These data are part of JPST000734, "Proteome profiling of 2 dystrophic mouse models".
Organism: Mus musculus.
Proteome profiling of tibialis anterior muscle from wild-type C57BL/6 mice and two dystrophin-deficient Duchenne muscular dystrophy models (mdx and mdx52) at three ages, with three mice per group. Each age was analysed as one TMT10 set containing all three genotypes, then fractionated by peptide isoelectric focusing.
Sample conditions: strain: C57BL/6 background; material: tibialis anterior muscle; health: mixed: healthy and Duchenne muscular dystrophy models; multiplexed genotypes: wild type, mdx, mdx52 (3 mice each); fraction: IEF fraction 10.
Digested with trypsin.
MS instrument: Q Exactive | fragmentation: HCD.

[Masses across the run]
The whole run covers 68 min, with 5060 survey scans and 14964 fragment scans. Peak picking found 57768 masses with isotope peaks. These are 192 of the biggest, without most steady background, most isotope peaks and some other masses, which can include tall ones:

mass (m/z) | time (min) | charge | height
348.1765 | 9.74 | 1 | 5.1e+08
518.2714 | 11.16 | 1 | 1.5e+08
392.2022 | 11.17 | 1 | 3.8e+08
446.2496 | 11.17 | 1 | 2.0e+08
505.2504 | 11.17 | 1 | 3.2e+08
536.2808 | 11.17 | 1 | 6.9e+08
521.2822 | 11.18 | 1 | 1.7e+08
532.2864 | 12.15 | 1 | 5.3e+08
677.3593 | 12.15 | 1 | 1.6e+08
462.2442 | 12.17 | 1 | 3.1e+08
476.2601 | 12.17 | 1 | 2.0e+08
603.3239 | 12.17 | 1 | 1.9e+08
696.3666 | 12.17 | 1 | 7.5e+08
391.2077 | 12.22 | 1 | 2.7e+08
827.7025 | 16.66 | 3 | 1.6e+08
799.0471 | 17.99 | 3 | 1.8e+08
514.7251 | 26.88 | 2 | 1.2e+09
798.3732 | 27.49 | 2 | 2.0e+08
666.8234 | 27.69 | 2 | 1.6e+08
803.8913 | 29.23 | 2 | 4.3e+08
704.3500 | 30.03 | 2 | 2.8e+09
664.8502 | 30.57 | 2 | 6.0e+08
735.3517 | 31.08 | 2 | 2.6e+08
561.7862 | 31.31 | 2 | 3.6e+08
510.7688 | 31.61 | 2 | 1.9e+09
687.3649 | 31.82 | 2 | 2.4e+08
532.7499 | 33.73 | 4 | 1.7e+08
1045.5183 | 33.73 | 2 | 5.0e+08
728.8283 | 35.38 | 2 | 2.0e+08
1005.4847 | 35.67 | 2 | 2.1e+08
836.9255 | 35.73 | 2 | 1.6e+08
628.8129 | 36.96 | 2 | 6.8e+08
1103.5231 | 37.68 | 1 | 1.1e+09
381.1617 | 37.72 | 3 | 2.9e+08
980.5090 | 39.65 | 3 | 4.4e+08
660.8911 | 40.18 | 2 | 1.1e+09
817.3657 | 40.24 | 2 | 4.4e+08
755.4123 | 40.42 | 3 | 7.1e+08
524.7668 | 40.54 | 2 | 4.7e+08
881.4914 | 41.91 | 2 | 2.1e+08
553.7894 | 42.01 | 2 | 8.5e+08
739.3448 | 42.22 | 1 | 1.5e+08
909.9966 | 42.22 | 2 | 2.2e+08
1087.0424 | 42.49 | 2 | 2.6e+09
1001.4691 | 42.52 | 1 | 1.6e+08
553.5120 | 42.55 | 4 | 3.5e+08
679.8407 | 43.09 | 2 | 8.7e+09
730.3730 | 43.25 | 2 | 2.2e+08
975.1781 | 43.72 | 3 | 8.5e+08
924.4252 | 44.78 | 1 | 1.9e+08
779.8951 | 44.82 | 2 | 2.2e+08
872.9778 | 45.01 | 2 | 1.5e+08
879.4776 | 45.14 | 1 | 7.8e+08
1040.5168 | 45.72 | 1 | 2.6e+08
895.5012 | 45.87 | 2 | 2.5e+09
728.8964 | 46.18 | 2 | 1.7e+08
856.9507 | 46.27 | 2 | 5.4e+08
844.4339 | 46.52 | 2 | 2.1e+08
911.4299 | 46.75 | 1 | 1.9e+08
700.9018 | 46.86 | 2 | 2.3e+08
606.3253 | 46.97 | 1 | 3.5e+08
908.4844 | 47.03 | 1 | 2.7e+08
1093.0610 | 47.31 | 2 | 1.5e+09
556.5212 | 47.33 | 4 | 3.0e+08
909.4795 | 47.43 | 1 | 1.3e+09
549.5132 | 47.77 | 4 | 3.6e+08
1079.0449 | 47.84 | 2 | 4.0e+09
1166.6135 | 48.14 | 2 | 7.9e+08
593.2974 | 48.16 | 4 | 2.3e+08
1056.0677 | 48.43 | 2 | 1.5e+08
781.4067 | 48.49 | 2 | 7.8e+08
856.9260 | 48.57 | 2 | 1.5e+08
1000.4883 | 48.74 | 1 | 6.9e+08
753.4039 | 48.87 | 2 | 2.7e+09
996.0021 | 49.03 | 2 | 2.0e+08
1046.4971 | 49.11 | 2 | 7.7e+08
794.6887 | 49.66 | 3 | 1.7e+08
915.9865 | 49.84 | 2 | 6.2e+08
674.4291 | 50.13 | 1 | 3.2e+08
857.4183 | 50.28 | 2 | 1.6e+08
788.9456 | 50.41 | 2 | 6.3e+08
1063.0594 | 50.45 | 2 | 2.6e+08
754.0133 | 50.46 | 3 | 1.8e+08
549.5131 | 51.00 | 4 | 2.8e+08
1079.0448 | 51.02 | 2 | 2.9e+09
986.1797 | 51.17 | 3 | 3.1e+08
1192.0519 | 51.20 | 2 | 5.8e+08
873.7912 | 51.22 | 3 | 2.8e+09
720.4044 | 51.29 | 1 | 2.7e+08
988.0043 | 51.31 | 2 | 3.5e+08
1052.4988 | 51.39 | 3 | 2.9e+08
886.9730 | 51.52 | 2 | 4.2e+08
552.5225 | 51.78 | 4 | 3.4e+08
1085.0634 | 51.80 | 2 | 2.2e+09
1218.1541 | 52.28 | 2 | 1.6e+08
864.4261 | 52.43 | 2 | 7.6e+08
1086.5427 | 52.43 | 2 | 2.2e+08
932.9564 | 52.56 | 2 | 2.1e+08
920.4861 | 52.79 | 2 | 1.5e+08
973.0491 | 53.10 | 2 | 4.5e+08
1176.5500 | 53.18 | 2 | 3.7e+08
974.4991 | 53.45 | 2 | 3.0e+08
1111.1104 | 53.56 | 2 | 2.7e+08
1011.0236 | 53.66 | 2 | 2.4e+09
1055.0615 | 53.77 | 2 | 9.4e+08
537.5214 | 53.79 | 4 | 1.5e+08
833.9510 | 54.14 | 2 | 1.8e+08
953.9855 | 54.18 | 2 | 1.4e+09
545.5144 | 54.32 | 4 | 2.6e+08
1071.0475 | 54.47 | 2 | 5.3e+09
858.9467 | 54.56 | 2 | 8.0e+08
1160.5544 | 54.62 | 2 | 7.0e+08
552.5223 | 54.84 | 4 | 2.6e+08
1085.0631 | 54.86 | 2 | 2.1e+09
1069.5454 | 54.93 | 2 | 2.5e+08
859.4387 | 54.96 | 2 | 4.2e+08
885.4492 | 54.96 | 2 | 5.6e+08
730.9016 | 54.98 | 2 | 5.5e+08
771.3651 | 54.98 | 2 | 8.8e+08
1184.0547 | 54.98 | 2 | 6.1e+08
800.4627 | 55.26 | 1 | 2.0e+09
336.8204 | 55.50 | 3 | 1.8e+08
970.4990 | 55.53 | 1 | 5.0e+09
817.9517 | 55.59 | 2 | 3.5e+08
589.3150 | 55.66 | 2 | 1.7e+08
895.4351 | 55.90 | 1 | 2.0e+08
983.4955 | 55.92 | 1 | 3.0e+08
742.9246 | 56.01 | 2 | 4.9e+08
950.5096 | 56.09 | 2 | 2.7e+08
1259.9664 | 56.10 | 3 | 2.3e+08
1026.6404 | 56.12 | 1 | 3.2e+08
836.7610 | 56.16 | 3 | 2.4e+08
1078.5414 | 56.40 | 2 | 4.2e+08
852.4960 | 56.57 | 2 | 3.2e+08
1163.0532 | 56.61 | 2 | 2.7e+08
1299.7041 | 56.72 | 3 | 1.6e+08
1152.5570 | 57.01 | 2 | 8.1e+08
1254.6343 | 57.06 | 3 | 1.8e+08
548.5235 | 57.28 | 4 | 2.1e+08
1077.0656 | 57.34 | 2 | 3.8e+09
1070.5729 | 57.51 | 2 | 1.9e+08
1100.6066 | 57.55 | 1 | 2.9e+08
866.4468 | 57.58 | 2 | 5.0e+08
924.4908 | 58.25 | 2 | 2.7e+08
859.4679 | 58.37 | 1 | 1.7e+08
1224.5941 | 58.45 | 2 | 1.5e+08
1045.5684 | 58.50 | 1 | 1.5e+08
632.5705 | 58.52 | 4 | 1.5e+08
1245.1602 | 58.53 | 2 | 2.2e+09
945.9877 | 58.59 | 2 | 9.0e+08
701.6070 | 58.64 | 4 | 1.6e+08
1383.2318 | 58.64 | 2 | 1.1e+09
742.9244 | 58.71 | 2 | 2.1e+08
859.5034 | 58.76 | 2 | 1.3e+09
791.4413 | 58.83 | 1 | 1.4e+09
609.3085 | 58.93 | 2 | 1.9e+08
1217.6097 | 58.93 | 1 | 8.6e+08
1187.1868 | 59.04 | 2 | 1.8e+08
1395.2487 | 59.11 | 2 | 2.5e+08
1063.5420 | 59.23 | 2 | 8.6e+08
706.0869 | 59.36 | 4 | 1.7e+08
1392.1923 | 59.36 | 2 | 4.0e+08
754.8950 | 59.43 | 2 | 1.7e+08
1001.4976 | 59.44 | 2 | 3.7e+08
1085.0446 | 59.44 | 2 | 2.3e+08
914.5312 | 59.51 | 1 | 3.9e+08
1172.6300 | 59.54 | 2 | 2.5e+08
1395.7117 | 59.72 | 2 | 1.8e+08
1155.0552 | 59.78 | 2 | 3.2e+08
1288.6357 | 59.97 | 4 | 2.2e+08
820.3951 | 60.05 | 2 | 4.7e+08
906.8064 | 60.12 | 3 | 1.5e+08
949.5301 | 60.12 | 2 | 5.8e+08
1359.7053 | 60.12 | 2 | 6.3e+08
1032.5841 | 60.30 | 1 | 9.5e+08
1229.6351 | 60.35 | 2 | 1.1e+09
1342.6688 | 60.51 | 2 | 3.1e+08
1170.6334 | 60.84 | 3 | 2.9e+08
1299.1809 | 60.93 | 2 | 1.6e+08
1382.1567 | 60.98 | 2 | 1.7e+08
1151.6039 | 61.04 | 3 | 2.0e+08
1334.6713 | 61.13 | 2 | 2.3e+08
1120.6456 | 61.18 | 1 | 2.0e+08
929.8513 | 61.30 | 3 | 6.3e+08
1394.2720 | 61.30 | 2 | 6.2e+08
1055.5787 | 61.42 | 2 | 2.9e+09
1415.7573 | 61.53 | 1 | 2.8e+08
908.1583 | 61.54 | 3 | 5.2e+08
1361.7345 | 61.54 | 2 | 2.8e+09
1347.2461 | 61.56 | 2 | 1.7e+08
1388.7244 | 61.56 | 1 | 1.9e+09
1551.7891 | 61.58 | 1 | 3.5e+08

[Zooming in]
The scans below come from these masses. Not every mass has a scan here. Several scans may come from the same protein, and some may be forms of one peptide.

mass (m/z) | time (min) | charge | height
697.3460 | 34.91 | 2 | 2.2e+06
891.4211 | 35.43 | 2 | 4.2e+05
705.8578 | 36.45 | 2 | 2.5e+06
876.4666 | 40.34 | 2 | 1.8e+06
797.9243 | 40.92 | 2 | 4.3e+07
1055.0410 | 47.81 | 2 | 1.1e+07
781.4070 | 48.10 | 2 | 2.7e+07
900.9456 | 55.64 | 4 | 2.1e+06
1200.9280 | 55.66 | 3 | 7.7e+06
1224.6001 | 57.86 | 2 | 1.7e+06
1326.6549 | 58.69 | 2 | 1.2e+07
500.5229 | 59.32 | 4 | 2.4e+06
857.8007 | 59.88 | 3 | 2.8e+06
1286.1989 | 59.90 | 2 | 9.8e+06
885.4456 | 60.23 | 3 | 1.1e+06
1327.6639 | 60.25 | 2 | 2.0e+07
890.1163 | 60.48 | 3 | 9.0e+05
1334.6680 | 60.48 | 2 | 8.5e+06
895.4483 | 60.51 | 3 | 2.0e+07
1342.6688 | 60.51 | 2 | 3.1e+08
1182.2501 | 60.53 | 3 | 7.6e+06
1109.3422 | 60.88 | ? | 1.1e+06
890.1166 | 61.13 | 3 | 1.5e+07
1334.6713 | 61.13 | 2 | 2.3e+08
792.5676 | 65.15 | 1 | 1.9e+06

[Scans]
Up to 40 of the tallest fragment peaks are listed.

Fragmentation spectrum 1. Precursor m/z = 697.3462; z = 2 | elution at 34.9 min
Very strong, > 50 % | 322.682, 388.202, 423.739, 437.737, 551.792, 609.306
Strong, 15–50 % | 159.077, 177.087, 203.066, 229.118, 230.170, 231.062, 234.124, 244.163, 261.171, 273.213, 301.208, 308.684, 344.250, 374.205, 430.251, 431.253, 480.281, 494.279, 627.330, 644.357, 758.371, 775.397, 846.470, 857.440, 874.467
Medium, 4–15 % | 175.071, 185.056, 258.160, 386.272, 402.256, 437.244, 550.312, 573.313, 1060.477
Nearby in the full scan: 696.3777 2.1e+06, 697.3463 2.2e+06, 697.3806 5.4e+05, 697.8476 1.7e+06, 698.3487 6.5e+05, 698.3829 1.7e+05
Peak identities: 551.792 (b7(2+)) | 609.306 (b8(2+)) | 437.737 (b5(2+)) | 230.170 (intact tag) | 758.371 (b4-NH3) | 627.330 (b3-NH3) | 177.087 (y2) | 494.279 (b6(2+)) | 846.470 (a5) | 857.440 (b5-NH3) | 775.397 (b4) | 874.467 (b5) | 203.066 (int DS) | 644.357 (b3) | 159.077 (y2-H2O) | 231.062 (int DD) | 229.118 (int LD) | 386.272 (b1) | 175.071 (int DS-CO) | 185.056 (int DS-H2O)
Peptide: [TMT6plex]-REEMVLDDSA (99%)
Protein: Sarcoplasmic/endoplasmic reticulum calcium ATPase 1 (Atp2a1, Q8R429)

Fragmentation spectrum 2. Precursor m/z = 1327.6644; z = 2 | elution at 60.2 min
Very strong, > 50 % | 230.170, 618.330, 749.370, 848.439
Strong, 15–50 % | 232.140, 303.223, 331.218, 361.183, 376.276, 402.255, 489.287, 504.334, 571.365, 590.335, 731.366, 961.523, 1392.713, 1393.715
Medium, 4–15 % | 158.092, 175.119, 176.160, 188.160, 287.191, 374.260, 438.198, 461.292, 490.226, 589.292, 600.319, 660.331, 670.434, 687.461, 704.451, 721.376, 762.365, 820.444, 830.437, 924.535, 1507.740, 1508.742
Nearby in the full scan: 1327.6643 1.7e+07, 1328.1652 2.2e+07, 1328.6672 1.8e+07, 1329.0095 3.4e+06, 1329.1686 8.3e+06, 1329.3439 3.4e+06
Peak identities: 618.330 (b4) | 749.370 (b5) | 230.170 (intact tag) | 848.439 (b6) | 331.218 (b1) | 402.255 (b2) | 232.140 (y2) | 489.287 (b3) | 590.335 (a4) | 961.523 (b7) | 361.183 (y3) | 731.366 (y7) | 303.223 (a1) | 1393.715 (y13 M+1) | 1392.713 (y13) | 175.119 (y1) | 830.437 (y8) | 721.376 (a5) | 660.331 (y6) | 820.444 (a6) | 374.260 (a2) | 600.319 (b4-H2O) | 158.092 (y1-NH3) | 1508.742 (y14 M+1) | 490.226 (y4) | 1507.740 (y14) | 461.292 (a3) | 589.292 (y5)
Peptide: [TMT6plex]-TASEMVLADDNFSTIVAAVEEGR (99%)
Protein: Sarcoplasmic/endoplasmic reticulum calcium ATPase 1 (Atp2a1, Q8R429) (or a close relative)

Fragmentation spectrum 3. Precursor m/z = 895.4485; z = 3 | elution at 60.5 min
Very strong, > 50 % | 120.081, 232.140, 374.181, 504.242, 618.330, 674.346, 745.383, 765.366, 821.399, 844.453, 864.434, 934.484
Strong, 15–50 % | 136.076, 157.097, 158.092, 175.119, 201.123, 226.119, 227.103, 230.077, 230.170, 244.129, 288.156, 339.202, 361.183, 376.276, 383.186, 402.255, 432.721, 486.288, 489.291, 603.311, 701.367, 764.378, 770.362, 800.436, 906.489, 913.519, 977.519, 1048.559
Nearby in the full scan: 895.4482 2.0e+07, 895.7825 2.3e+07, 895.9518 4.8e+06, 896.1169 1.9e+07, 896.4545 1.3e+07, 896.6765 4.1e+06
Against scan 2, this peptide measures about 30.01 Da heavier. Shared peaks include that scan's b2, b3, b4, y1, y2 and y3.
Peak identities: 765.366 (b5) | 232.140 (y2) | 864.434 (b6) | 844.453 (y8) | 618.330 (b4) | 504.242 (y4) | 120.081 (immonium F) | 745.383 (y7) | 674.346 (y6) | 230.170 (intact tag) | 603.311 (y5) | 977.519 (b7) | 175.119 (y1) | 701.367 (b5-CH4SO) | 402.255 (b2) | 800.436 (b6-CH4SO) | 489.291 (b3) | 158.092 (y1-NH3) | 913.519 (b7-CH4SO) | 361.183 (y3) | 1048.559 (b8) | 230.077 (int DN)
Peptide: [TMT6plex]-TASEM[Oxidation]VLADDNFSTIVAAVE[Methyl]EGR (85%); else [TMT6plex]-TASEM[Oxidation]VLADDNFSTIVAAVEE[Methyl]GR (5%)
The fragments leave the site open.
Protein: Sarcoplasmic/endoplasmic reticulum calcium ATPase 1 (Atp2a1, Q8R429) (or a close relative)

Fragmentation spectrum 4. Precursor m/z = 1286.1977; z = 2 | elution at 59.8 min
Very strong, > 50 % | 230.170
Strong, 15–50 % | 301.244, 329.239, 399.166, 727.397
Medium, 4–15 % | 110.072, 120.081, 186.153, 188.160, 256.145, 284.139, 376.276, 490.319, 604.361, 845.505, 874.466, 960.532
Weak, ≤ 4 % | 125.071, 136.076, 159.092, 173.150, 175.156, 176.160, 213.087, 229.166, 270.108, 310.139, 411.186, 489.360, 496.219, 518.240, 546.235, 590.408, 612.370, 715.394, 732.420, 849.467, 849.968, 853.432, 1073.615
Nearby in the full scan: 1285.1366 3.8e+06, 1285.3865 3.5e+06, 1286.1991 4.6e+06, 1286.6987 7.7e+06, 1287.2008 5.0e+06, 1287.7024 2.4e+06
Peak identities: 230.170 (intact tag) | 329.239 (b1) | 301.244 (a1) | 727.397 (b4) | 399.166 (int PWD) | 376.276 (y1) | 845.505 (y5) | 604.361 (y3) | 960.532 (y6) | 256.145 (int PW-CO) | 490.319 (y2) | 284.139 (int PW) | 874.466 (b5) | 120.081 (immonium F) | 732.420 (y4) | 849.968 (y13(2+) M+1) | 213.087 (int PD) | 849.467 (y13(2+)) | 310.139 (int PPD) | 159.092 (immonium W) | 1073.615 (y7) | 715.394 (y4-NH3) | 546.235 (int PWDF) | 612.370 (b3) | 411.186 (int PPDT)
Peptide: [TMT6plex]-VPWDFPPDTTLLDLQNNK[TMT6plex] (99%)
Protein: Decorin (Dcn, P28654)

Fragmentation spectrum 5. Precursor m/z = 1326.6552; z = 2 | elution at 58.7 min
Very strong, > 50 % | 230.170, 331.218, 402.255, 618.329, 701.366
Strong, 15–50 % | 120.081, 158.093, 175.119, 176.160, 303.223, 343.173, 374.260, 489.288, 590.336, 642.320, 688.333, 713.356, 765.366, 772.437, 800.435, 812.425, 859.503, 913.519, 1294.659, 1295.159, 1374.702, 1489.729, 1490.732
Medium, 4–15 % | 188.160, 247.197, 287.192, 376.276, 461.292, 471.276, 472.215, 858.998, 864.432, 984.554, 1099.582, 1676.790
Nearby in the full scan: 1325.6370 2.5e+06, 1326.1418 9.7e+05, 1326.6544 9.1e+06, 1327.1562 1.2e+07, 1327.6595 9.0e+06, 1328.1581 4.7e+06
Compared with scan 2, this peptide measures about 2.02 Da lighter. Recurring here: that scan's b1, b2, b3, b4 and y1.
Peak identities: 230.170 (intact tag) | 618.329 (b4) | 701.366 (b5-CH4SO) | 331.218 (b1) | 402.255 (b2) | 800.435 (b6-CH4SO) | 489.288 (b3) | 343.173 (y3) | 1295.159 (prec-CH4SO(2+) M+1) | 590.336 (a4) | 642.320 (y6) | 303.223 (a1) | 765.366 (b5) | 1374.702 (y13) | 913.519 (b7-CH4SO) | 713.356 (y7) | 158.093 (y1-NH3) | 812.425 (y8) | 1490.732 (y14 M+1) | 1489.729 (y14) | 1294.659 (prec-CH4SO(2+)) | 175.119 (y1) | 374.260 (a2) | 120.081 (immonium F) | 864.432 (b6) | 461.292 (a3) | 472.215 (y4) | 984.554 (b8-CH4SO) | 1099.582 (b9-CH4SO) | 471.276 (b3-H2O)
Peptide: [TMT6plex]-TASEM[Oxidation]VLADDNFSTIVAAVEE[Dehydrated]GR (75%); else [TMT6plex]-TASEM[Oxidation]VLADDNFSTIVAAVE[Dehydrated]EGR (10%)
The fragments leave the site open.
Protein: Sarcoplasmic/endoplasmic reticulum calcium ATPase 1 (Atp2a1, Q8R429) (or a close relative)

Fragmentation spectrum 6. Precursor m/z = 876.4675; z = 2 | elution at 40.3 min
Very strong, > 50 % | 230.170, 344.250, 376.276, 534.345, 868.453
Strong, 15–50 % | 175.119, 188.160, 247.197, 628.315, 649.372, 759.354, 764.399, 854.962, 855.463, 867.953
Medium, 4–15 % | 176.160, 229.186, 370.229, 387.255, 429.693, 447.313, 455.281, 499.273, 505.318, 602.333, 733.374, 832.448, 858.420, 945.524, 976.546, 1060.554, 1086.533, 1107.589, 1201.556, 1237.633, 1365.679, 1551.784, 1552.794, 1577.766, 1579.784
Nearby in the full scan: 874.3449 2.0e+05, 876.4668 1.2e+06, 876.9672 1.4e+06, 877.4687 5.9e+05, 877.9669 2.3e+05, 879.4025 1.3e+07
Peak identities: 534.345 (y3) | 230.170 (intact tag) | 868.453 (prec-NH3(2+) M+1) | 376.276 (y1) | 649.372 (y4) | 867.953 (prec-NH3(2+)) | 759.354 (b4-NH3) | 764.399 (y5) | 628.315 (b3-NH3) | 1365.679 (y10) | 447.313 (y2) | 387.255 (b1) | 499.273 (b2-NH3) | 858.420 (b5-NH3) | 1086.533 (b7-NH3) | 976.546 (y7) | 1107.589 (y8) | 1201.556 (b8-NH3)
Peptide: [TMT6plex]-R[Deamidated]EEMVLDDSAK[TMT6plex] (90%)
Protein: Sarcoplasmic/endoplasmic reticulum calcium ATPase 1 (Atp2a1, Q8R429)

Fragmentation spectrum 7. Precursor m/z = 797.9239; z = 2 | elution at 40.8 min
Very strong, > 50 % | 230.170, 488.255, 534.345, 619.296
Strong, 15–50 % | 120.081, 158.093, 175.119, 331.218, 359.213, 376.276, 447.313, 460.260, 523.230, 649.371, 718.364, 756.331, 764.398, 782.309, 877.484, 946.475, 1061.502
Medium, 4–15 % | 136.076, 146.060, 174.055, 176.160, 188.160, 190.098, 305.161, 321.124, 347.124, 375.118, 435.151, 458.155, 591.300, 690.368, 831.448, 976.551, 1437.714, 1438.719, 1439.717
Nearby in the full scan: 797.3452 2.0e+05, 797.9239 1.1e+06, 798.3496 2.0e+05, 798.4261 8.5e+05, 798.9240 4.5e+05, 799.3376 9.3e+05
Against scan 6, this peptide measures about 157.09 Da lighter. The peaks in common include that scan's y1, y2, y3, y4, y5 and y7.
Peak identities: 230.170 (intact tag) | 534.345 (y3) | 488.255 (b2) | 619.296 (b3) | 376.276 (y1) | 649.371 (y4) | 718.364 (b4) | 359.213 (b1) | 946.475 (b6) | 331.218 (a1) | 1061.502 (b7) | 877.484 (y6) | 447.313 (y2) | 460.260 (a2) | 764.398 (y5) | 591.300 (a3) | 831.448 (b5) | 690.368 (a4) | 976.551 (y7)
Peptide: [TMT6plex]-EEMVLDDSAK[TMT6plex] (99%)
Protein: Sarcoplasmic/endoplasmic reticulum calcium ATPase 1 (Atp2a1, Q8R429)

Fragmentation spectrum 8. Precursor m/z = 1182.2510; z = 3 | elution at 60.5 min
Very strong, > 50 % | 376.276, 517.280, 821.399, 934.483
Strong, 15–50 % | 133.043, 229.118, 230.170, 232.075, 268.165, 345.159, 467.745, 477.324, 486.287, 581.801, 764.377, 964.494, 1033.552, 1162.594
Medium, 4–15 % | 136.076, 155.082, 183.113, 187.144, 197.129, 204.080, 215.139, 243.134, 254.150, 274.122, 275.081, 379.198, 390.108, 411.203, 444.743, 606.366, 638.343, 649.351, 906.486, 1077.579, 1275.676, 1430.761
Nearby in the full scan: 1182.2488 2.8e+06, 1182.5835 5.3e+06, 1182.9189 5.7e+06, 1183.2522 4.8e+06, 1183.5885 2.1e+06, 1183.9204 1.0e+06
Peak identities: 934.483 (b7) | 821.399 (b6) | 376.276 (y1) | 477.324 (y2) | 1162.594 (b9) | 1033.552 (b8) | 229.118 (int VE) | 345.159 (int IC[Carbamidomethyl]A) | 230.170 (intact tag) | 964.494 (y6) | 764.377 (b5) | 486.287 (b3) | 133.043 (immonium C(cam)) | 232.075 (int C[Carbamidomethyl]A) | 215.139 (int TI) | 606.366 (y3) | 906.486 (a7) | 204.080 (int C[Carbamidomethyl]A-CO) | 1077.579 (y7) | 649.351 (b4) | 390.108 (int C[Carbamidomethyl]ND) | 187.144 (int TI-CO) | 274.122 (int IC[Carbamidomethyl]) | 197.129 (int TI-H2O) | 275.081 (int C[Carbamidomethyl]N) | 1275.676 (b10) | 136.076 (immonium Y) | 243.134 (int EL)
Peptide: [TMT6plex]-AGQYDGLVELATIC[Carbamidomethyl]ALC[Carbamidomethyl]NDSSLD[Dehydrated]FNETK[TMT6plex] (40%)
Protein: Sarcoplasmic/endoplasmic reticulum calcium ATPase 1 (Atp2a1, Q8R429), if the peptide is right

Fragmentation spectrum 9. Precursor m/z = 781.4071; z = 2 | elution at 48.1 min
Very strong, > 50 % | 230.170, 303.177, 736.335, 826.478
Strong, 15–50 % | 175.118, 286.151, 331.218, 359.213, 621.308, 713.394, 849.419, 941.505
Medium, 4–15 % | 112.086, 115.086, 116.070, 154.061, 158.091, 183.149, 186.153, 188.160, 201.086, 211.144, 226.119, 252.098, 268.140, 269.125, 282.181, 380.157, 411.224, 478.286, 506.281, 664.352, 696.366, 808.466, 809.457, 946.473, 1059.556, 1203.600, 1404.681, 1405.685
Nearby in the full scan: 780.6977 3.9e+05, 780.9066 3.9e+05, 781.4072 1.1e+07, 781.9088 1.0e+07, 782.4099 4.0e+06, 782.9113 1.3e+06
Peak identities: 736.335 (b4) | 303.177 (y2) | 826.478 (y7) | 230.170 (intact tag) | 849.419 (b5) | 621.308 (b3) | 359.213 (b1) | 175.118 (y1) | 331.218 (a1) | 941.505 (y8) | 713.394 (y6) | 286.151 (y2-NH3) | 211.144 (int LP) | 183.149 (int LP-CO) | 282.181 (int PLA) | 158.091 (y1-NH3) | 506.281 (b2) | 411.224 (int PLAE) | 946.473 (b6) | 1059.556 (b7) | 478.286 (a2) | 1203.600 (y10) | 112.086 (immonium R-NH3) | 809.457 (y7-NH3) | 696.366 (y6-NH3) | 808.466 (y7-H2O) | 201.086 (int AE)
Peptide: [TMT6plex]-EFDDLPLAEQR (99%)
Protein: Sarcoplasmic/endoplasmic reticulum calcium ATPase 1 (Atp2a1, Q8R429)

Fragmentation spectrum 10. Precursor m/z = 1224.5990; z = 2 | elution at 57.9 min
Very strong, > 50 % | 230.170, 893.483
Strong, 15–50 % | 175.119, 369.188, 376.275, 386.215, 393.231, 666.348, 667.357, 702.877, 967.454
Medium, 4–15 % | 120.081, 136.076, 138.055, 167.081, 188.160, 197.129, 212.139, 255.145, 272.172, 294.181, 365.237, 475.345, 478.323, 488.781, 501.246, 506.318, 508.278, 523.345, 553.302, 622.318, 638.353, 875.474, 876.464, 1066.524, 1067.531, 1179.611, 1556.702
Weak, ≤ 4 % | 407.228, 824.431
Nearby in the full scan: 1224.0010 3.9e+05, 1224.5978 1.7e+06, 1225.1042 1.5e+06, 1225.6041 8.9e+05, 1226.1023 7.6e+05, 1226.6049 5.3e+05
Peak identities: 893.483 (y8) | 230.170 (intact tag) | 386.215 (y3) | 967.454 (b5) | 393.231 (b1) | 175.119 (y1) | 369.188 (y3-NH3) | 666.348 (b3) | 272.172 (y2) | 365.237 (a1) | 506.318 (b2) | 508.278 (int PPVVD) | 1067.531 (b6 M+1) | 1066.524 (b6) | 876.464 (y8-NH3) | 136.076 (immonium Y) | 197.129 (int PV) | 638.353 (a3) | 622.318 (int PPVVDN) | 294.181 (int PPV) | 1179.611 (b7) | 478.323 (a2) | 255.145 (y2-NH3) | 875.474 (y8-H2O) | 501.246 (y4)
Peptide: [TMT6plex]-YLC[Carbamidomethyl]WDVLC[Carbamidomethyl]TDPPVVDNPR (99%)
Protein: Lysosomal alpha-mannosidase (Man2b1, O09159)

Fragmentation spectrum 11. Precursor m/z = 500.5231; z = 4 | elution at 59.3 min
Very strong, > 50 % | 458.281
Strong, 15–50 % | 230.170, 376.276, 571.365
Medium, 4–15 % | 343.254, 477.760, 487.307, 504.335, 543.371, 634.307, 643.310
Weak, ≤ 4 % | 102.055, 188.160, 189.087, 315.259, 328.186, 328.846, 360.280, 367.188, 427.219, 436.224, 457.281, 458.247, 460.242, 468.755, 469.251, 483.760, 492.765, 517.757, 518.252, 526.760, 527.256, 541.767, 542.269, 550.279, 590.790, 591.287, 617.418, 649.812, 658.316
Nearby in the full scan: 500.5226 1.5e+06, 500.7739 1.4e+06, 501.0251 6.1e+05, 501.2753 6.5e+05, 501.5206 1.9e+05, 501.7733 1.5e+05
Peak identities: 458.281 (b2) | 230.170 (intact tag) | 571.365 (b3) | 376.276 (y1) | 343.254 (b1) | 543.371 (a3) | 487.307 (y2-NH3) | 504.335 (y2) | 492.765 (y6(2+)) | 658.316 (y9(2+)) | 550.279 (y7(2+)) | 427.219 (y5-H2O(2+)) | 315.259 (a1) | 436.224 (y5(2+)) | 542.269 (y7-NH3(2+) M+1) | 617.418 (y3) | 483.760 (y6-H2O(2+)) | 541.767 (y7-NH3(2+)) | 102.055 (immonium E)
Peptide: [TMT6plex]-LDIISEDISELQK[TMT6plex] plus a calcium ion in place of two protons (+37.947 Da), site not determined (90%)
Protein: Nuclear pore complex protein Nup54 (Nup54, Q8BTS4)

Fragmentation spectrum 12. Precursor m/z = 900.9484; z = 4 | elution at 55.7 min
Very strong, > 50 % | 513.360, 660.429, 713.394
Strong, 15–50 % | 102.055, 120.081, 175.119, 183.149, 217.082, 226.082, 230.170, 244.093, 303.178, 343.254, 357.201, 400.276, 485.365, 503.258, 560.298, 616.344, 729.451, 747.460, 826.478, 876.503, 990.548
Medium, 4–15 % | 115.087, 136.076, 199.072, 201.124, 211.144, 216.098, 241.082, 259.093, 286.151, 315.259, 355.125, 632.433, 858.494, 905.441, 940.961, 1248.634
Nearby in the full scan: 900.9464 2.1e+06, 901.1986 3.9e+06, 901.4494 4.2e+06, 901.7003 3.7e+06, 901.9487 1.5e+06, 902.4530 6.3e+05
Peak identities: 513.360 (b3) | 660.429 (b4) | 713.394 (y6) | 303.178 (y2) | 826.478 (y7) | 876.503 (b6) | 400.276 (b2) | 120.081 (immonium F) | 226.082 (int EN-H2O) | 102.055 (immonium E) | 747.460 (b5) | 503.258 (y4) | 230.170 (intact tag) | 175.119 (y1) | 485.365 (a3) | 244.093 (int EN) | 183.149 (int LP-CO) | 343.254 (b1) | 217.082 (int SE) | 616.344 (y5) | 990.548 (b7) | 729.451 (b5-H2O) | 357.201 (y6(2+)) | 940.961 (y16(2+)) | 905.441 (y15(2+)) | 199.072 (int SE-H2O) | 241.082 (int EE-H2O) | 632.433 (a4) | 1248.634 (b9) | 211.144 (int LP) | 136.076 (immonium Y) | 201.124 (int VT) | 315.259 (a1) | 259.093 (int EE) | 286.151 (y2-NH3) | 858.494 (b6-H2O) | 216.098 (int EN-CO)
Peptide: [TMT6plex]-IGIFSENEEVTDRAYTGREFDDLPLAEQR at M+1 (99%)
Protein: Sarcoplasmic/endoplasmic reticulum calcium ATPase 1 (Atp2a1, Q8R429)

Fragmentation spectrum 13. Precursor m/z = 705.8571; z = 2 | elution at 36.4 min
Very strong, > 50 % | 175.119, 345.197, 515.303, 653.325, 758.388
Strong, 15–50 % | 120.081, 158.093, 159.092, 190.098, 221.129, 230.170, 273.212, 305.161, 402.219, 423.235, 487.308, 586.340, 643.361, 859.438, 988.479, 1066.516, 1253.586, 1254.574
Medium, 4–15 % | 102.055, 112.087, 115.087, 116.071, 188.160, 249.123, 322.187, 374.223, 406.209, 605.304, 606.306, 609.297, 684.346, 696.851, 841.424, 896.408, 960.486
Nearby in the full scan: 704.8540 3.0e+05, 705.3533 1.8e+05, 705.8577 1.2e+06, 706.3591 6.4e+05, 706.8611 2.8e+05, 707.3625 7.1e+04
Peak identities: 653.325 (y5) | 175.119 (y1) | 758.388 (b6) | 345.197 (b1) | 515.303 (b3) | 230.170 (intact tag) | 423.235 (y3) | 1066.516 (y10) | 120.081 (immonium F) | 402.219 (b2) | 158.093 (y1-NH3) | 487.308 (a3) | 586.340 (b4) | 305.161 (y2-NH3) | 988.479 (b8) | 221.129 (int TF-CO) | 643.361 (b5) | 859.438 (b7) | 322.187 (y2) | 406.209 (y3-NH3) | 112.087 (immonium R-NH3) | 249.123 (int TF) | 896.408 (y8) | 102.055 (immonium E) | 696.851 (prec-H2O(2+)) | 841.424 (b7-H2O) | 960.486 (a8) | 374.223 (a2)
Peptide: [TMT6plex]-N[Deamidated]GLAGDTETFR (99%)
Protein: Chondroitin sulfate proteoglycan 4 (Cspg4, Q8VHY0)

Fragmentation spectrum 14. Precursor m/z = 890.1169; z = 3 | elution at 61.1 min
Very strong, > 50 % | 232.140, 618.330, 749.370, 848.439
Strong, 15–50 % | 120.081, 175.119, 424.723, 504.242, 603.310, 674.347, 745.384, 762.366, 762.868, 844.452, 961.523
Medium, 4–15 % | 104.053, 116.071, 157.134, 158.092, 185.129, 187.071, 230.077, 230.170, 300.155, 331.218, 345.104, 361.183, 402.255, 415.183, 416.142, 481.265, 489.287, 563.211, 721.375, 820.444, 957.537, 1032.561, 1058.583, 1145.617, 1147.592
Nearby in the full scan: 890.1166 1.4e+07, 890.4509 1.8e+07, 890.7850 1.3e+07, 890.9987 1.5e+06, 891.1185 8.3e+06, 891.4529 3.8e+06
Compared with scan 2, the neutral mass is about 14.01 Da heavier. Recurring here: scan 2's b3, b4, b5, b6, b7, y1, y2 and y3. Moved by the same mass: scan 2's y4 to 504.242, y5 to 603.310, y6 to 674.347, y7 to 745.384, y8 to 844.452.
Peak identities: 848.439 (b6) | 749.370 (b5) | 618.330 (b4) | 232.140 (y2) | 844.452 (y8) | 120.081 (immonium F) | 504.242 (y4) | 745.384 (y7) | 961.523 (b7) | 674.347 (y6) | 603.310 (y5) | 175.119 (y1) | 1032.561 (b8) | 361.183 (y3) | 158.092 (y1-NH3) | 104.053 (immonium M) | 1145.617 (y11) | 957.537 (y9) | 300.155 (int LAD) | 230.077 (int DN) | 185.129 (int LA) | 402.255 (b2) | 489.287 (b3) | 345.104 (int DDN) | 1058.583 (y10) | 416.142 (int ADDN) | 187.071 (int AD) | 331.218 (b1) | 157.134 (int LA-CO) | 721.375 (a5) | 820.444 (a6) | 1147.592 (b9) | 230.170 (intact tag) | 415.183 (int LADD)
Peptide: [TMT6plex]-TASEMVLADDNFSTIVAAVE[Methyl]EGR (85%)
Protein: Sarcoplasmic/endoplasmic reticulum calcium ATPase 1 (Atp2a1, Q8R429) (or a close relative)

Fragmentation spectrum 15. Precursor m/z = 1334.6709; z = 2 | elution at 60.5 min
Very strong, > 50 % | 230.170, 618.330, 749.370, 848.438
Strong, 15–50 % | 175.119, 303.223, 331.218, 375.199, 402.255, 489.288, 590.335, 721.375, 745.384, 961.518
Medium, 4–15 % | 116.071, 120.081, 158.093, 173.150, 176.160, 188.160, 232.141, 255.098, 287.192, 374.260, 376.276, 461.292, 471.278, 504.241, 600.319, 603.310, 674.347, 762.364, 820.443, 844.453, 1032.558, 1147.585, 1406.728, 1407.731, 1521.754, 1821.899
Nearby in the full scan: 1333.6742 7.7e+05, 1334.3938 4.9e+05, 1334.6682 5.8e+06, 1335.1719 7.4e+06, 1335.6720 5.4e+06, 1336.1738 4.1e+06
Same neutral mass as scan 14, at another charge. A modification may sit on another residue here, which would move the fragments between the two sites. Recurring here: that scan's b9, y1, y2, y4, y5, y6, y7 and y8.
Peak identities: 618.330 (b4) | 749.370 (b5) | 230.170 (intact tag) | 848.438 (b6) | 331.218 (b1) | 402.255 (b2) | 489.288 (b3) | 590.335 (a4) | 961.518 (b7) | 375.199 (y3) | 303.223 (a1) | 745.384 (y7) | 175.119 (y1) | 721.375 (a5) | 1407.731 (y13 M+1) | 600.319 (b4-H2O) | 820.443 (a6) | 1406.728 (y13) | 374.260 (a2) | 674.347 (y6) | 1521.754 (y14) | 844.453 (y8) | 603.310 (y5) | 461.292 (a3) | 504.241 (y4) | 158.093 (y1-NH3) | 471.278 (b3-H2O) | 1032.558 (b8) | 120.081 (immonium F) | 1147.585 (b9) | 232.141 (y2)
Peptide: [TMT6plex]-TASEMVLADDNFSTIVAAVEE[Methyl]GR (85%)
Protein: Sarcoplasmic/endoplasmic reticulum calcium ATPase 1 (Atp2a1, Q8R429) (or a close relative)

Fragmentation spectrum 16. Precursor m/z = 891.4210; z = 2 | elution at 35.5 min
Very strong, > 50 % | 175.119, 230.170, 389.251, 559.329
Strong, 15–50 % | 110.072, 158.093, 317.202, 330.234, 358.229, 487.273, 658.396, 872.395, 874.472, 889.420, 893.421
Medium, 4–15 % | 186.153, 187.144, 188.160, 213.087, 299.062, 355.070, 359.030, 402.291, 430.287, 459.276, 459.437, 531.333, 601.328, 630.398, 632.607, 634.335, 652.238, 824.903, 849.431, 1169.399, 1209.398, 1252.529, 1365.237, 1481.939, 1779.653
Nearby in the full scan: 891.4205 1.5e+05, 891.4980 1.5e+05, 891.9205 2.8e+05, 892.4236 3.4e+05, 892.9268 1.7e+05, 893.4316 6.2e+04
Peak identities: 230.170 (intact tag) | 389.251 (y3) | 175.119 (y1) | 487.273 (b2) | 358.229 (b1) | 893.421 (b6) | 889.420 (y7) | 330.234 (a1) | 872.395 (y7-NH3) | 158.093 (y1-NH3) | 213.087 (int PD) | 634.335 (b3) | 459.276 (a2) | 601.328 (y5)
Peptide: [TMT6plex]-QEFGSDQC[Carbamidomethyl]PDLTR (99%)
Protein: Rho GTPase-activating protein 31 (Arhgap31, A6X8Z5)

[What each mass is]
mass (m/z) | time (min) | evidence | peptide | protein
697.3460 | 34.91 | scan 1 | [TMT6plex]-REEMVLDDSA | Atp2a1
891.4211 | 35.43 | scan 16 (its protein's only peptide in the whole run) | [TMT6plex]-QEFGSDQC[Carbamidomethyl]PDLTR | Arhgap31 (rests on one peptide)
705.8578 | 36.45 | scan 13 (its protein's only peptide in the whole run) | [TMT6plex]-N[Deamidated]GLAGDTETFR | Cspg4 (rests on one peptide)
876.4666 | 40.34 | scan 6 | [TMT6plex]-R[Deamidated]EEMVLDDSAK[TMT6plex] | Atp2a1
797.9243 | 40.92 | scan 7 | [TMT6plex]-EEMVLDDSAK[TMT6plex] | Atp2a1
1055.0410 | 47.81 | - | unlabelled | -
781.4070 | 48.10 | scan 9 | [TMT6plex]-EFDDLPLAEQR | Atp2a1
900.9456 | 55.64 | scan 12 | [TMT6plex]-IGIFSENEEVTDRAYTGREFDDLPLAEQR at M+1 | Atp2a1
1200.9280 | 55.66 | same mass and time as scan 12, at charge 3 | [TMT6plex]-IGIFSENEEVTDRAYTGREFDDLPLAEQR at M+1 | Atp2a1
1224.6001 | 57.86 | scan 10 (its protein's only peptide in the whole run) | [TMT6plex]-YLC[Carbamidomethyl]WDVLC[Carbamidomethyl]TDPPVVDNPR | Man2b1 (rests on one peptide)
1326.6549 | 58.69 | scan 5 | [TMT6plex]-TASEM[Oxidation]VLADDNFSTIVAAVEE[Dehydrated]GR (site uncertain) | Atp2a1 (or a close relative)
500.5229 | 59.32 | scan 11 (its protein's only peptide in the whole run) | [TMT6plex]-LDIISEDISELQK[TMT6plex] plus a calcium ion in place of two protons (+37.947 Da), site not determined | Nup54 (rests on one peptide)
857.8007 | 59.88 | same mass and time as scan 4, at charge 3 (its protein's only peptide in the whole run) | [TMT6plex]-VPWDFPPDTTLLDLQNNK[TMT6plex] | Dcn (rests on one peptide)
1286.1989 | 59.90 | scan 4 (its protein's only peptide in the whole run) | [TMT6plex]-VPWDFPPDTTLLDLQNNK[TMT6plex] | Dcn (rests on one peptide)
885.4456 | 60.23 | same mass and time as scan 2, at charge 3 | [TMT6plex]-TASEMVLADDNFSTIVAAVEEGR | Atp2a1 (or a close relative)
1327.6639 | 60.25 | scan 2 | [TMT6plex]-TASEMVLADDNFSTIVAAVEEGR | Atp2a1 (or a close relative)
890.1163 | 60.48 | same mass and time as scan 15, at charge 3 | [TMT6plex]-TASEMVLADDNFSTIVAAVEE[Methyl]GR | Atp2a1 (or a close relative)
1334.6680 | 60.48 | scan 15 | [TMT6plex]-TASEMVLADDNFSTIVAAVEE[Methyl]GR | Atp2a1 (or a close relative)
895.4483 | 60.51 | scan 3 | [TMT6plex]-TASEM[Oxidation]VLADDNFSTIVAAVE[Methyl]EGR (site uncertain) | Atp2a1 (or a close relative)
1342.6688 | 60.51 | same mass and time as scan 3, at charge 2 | [TMT6plex]-TASEM[Oxidation]VLADDNFSTIVAAVE[Methyl]EGR (site uncertain) | Atp2a1 (or a close relative)
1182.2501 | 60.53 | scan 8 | [TMT6plex]-AGQYDGLVELATIC[Carbamidomethyl]ALC[Carbamidomethyl]NDSSLD[Dehydrated]FNETK[TMT6plex] (only a guess) | Atp2a1, if the peptide is right
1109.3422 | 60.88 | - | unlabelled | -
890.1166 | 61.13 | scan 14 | [TMT6plex]-TASEMVLADDNFSTIVAAVE[Methyl]EGR | Atp2a1 (or a close relative)
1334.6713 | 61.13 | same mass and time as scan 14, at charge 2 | [TMT6plex]-TASEMVLADDNFSTIVAAVE[Methyl]EGR | Atp2a1 (or a close relative)
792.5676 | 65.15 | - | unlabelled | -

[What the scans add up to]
- Scans 1, 2, 3, 5, 6, 7, 9, 12, 14 and 15: 6 peptides of Sarcoplasmic/endoplasmic reticulum calcium ATPase 1 (Atp2a1, Q8R429). These scans cover residues 573-583, 639-667 and 729-751 of its 994 residues. 1 of the peptides could also come from a close relative. Scan 8 may belong here too.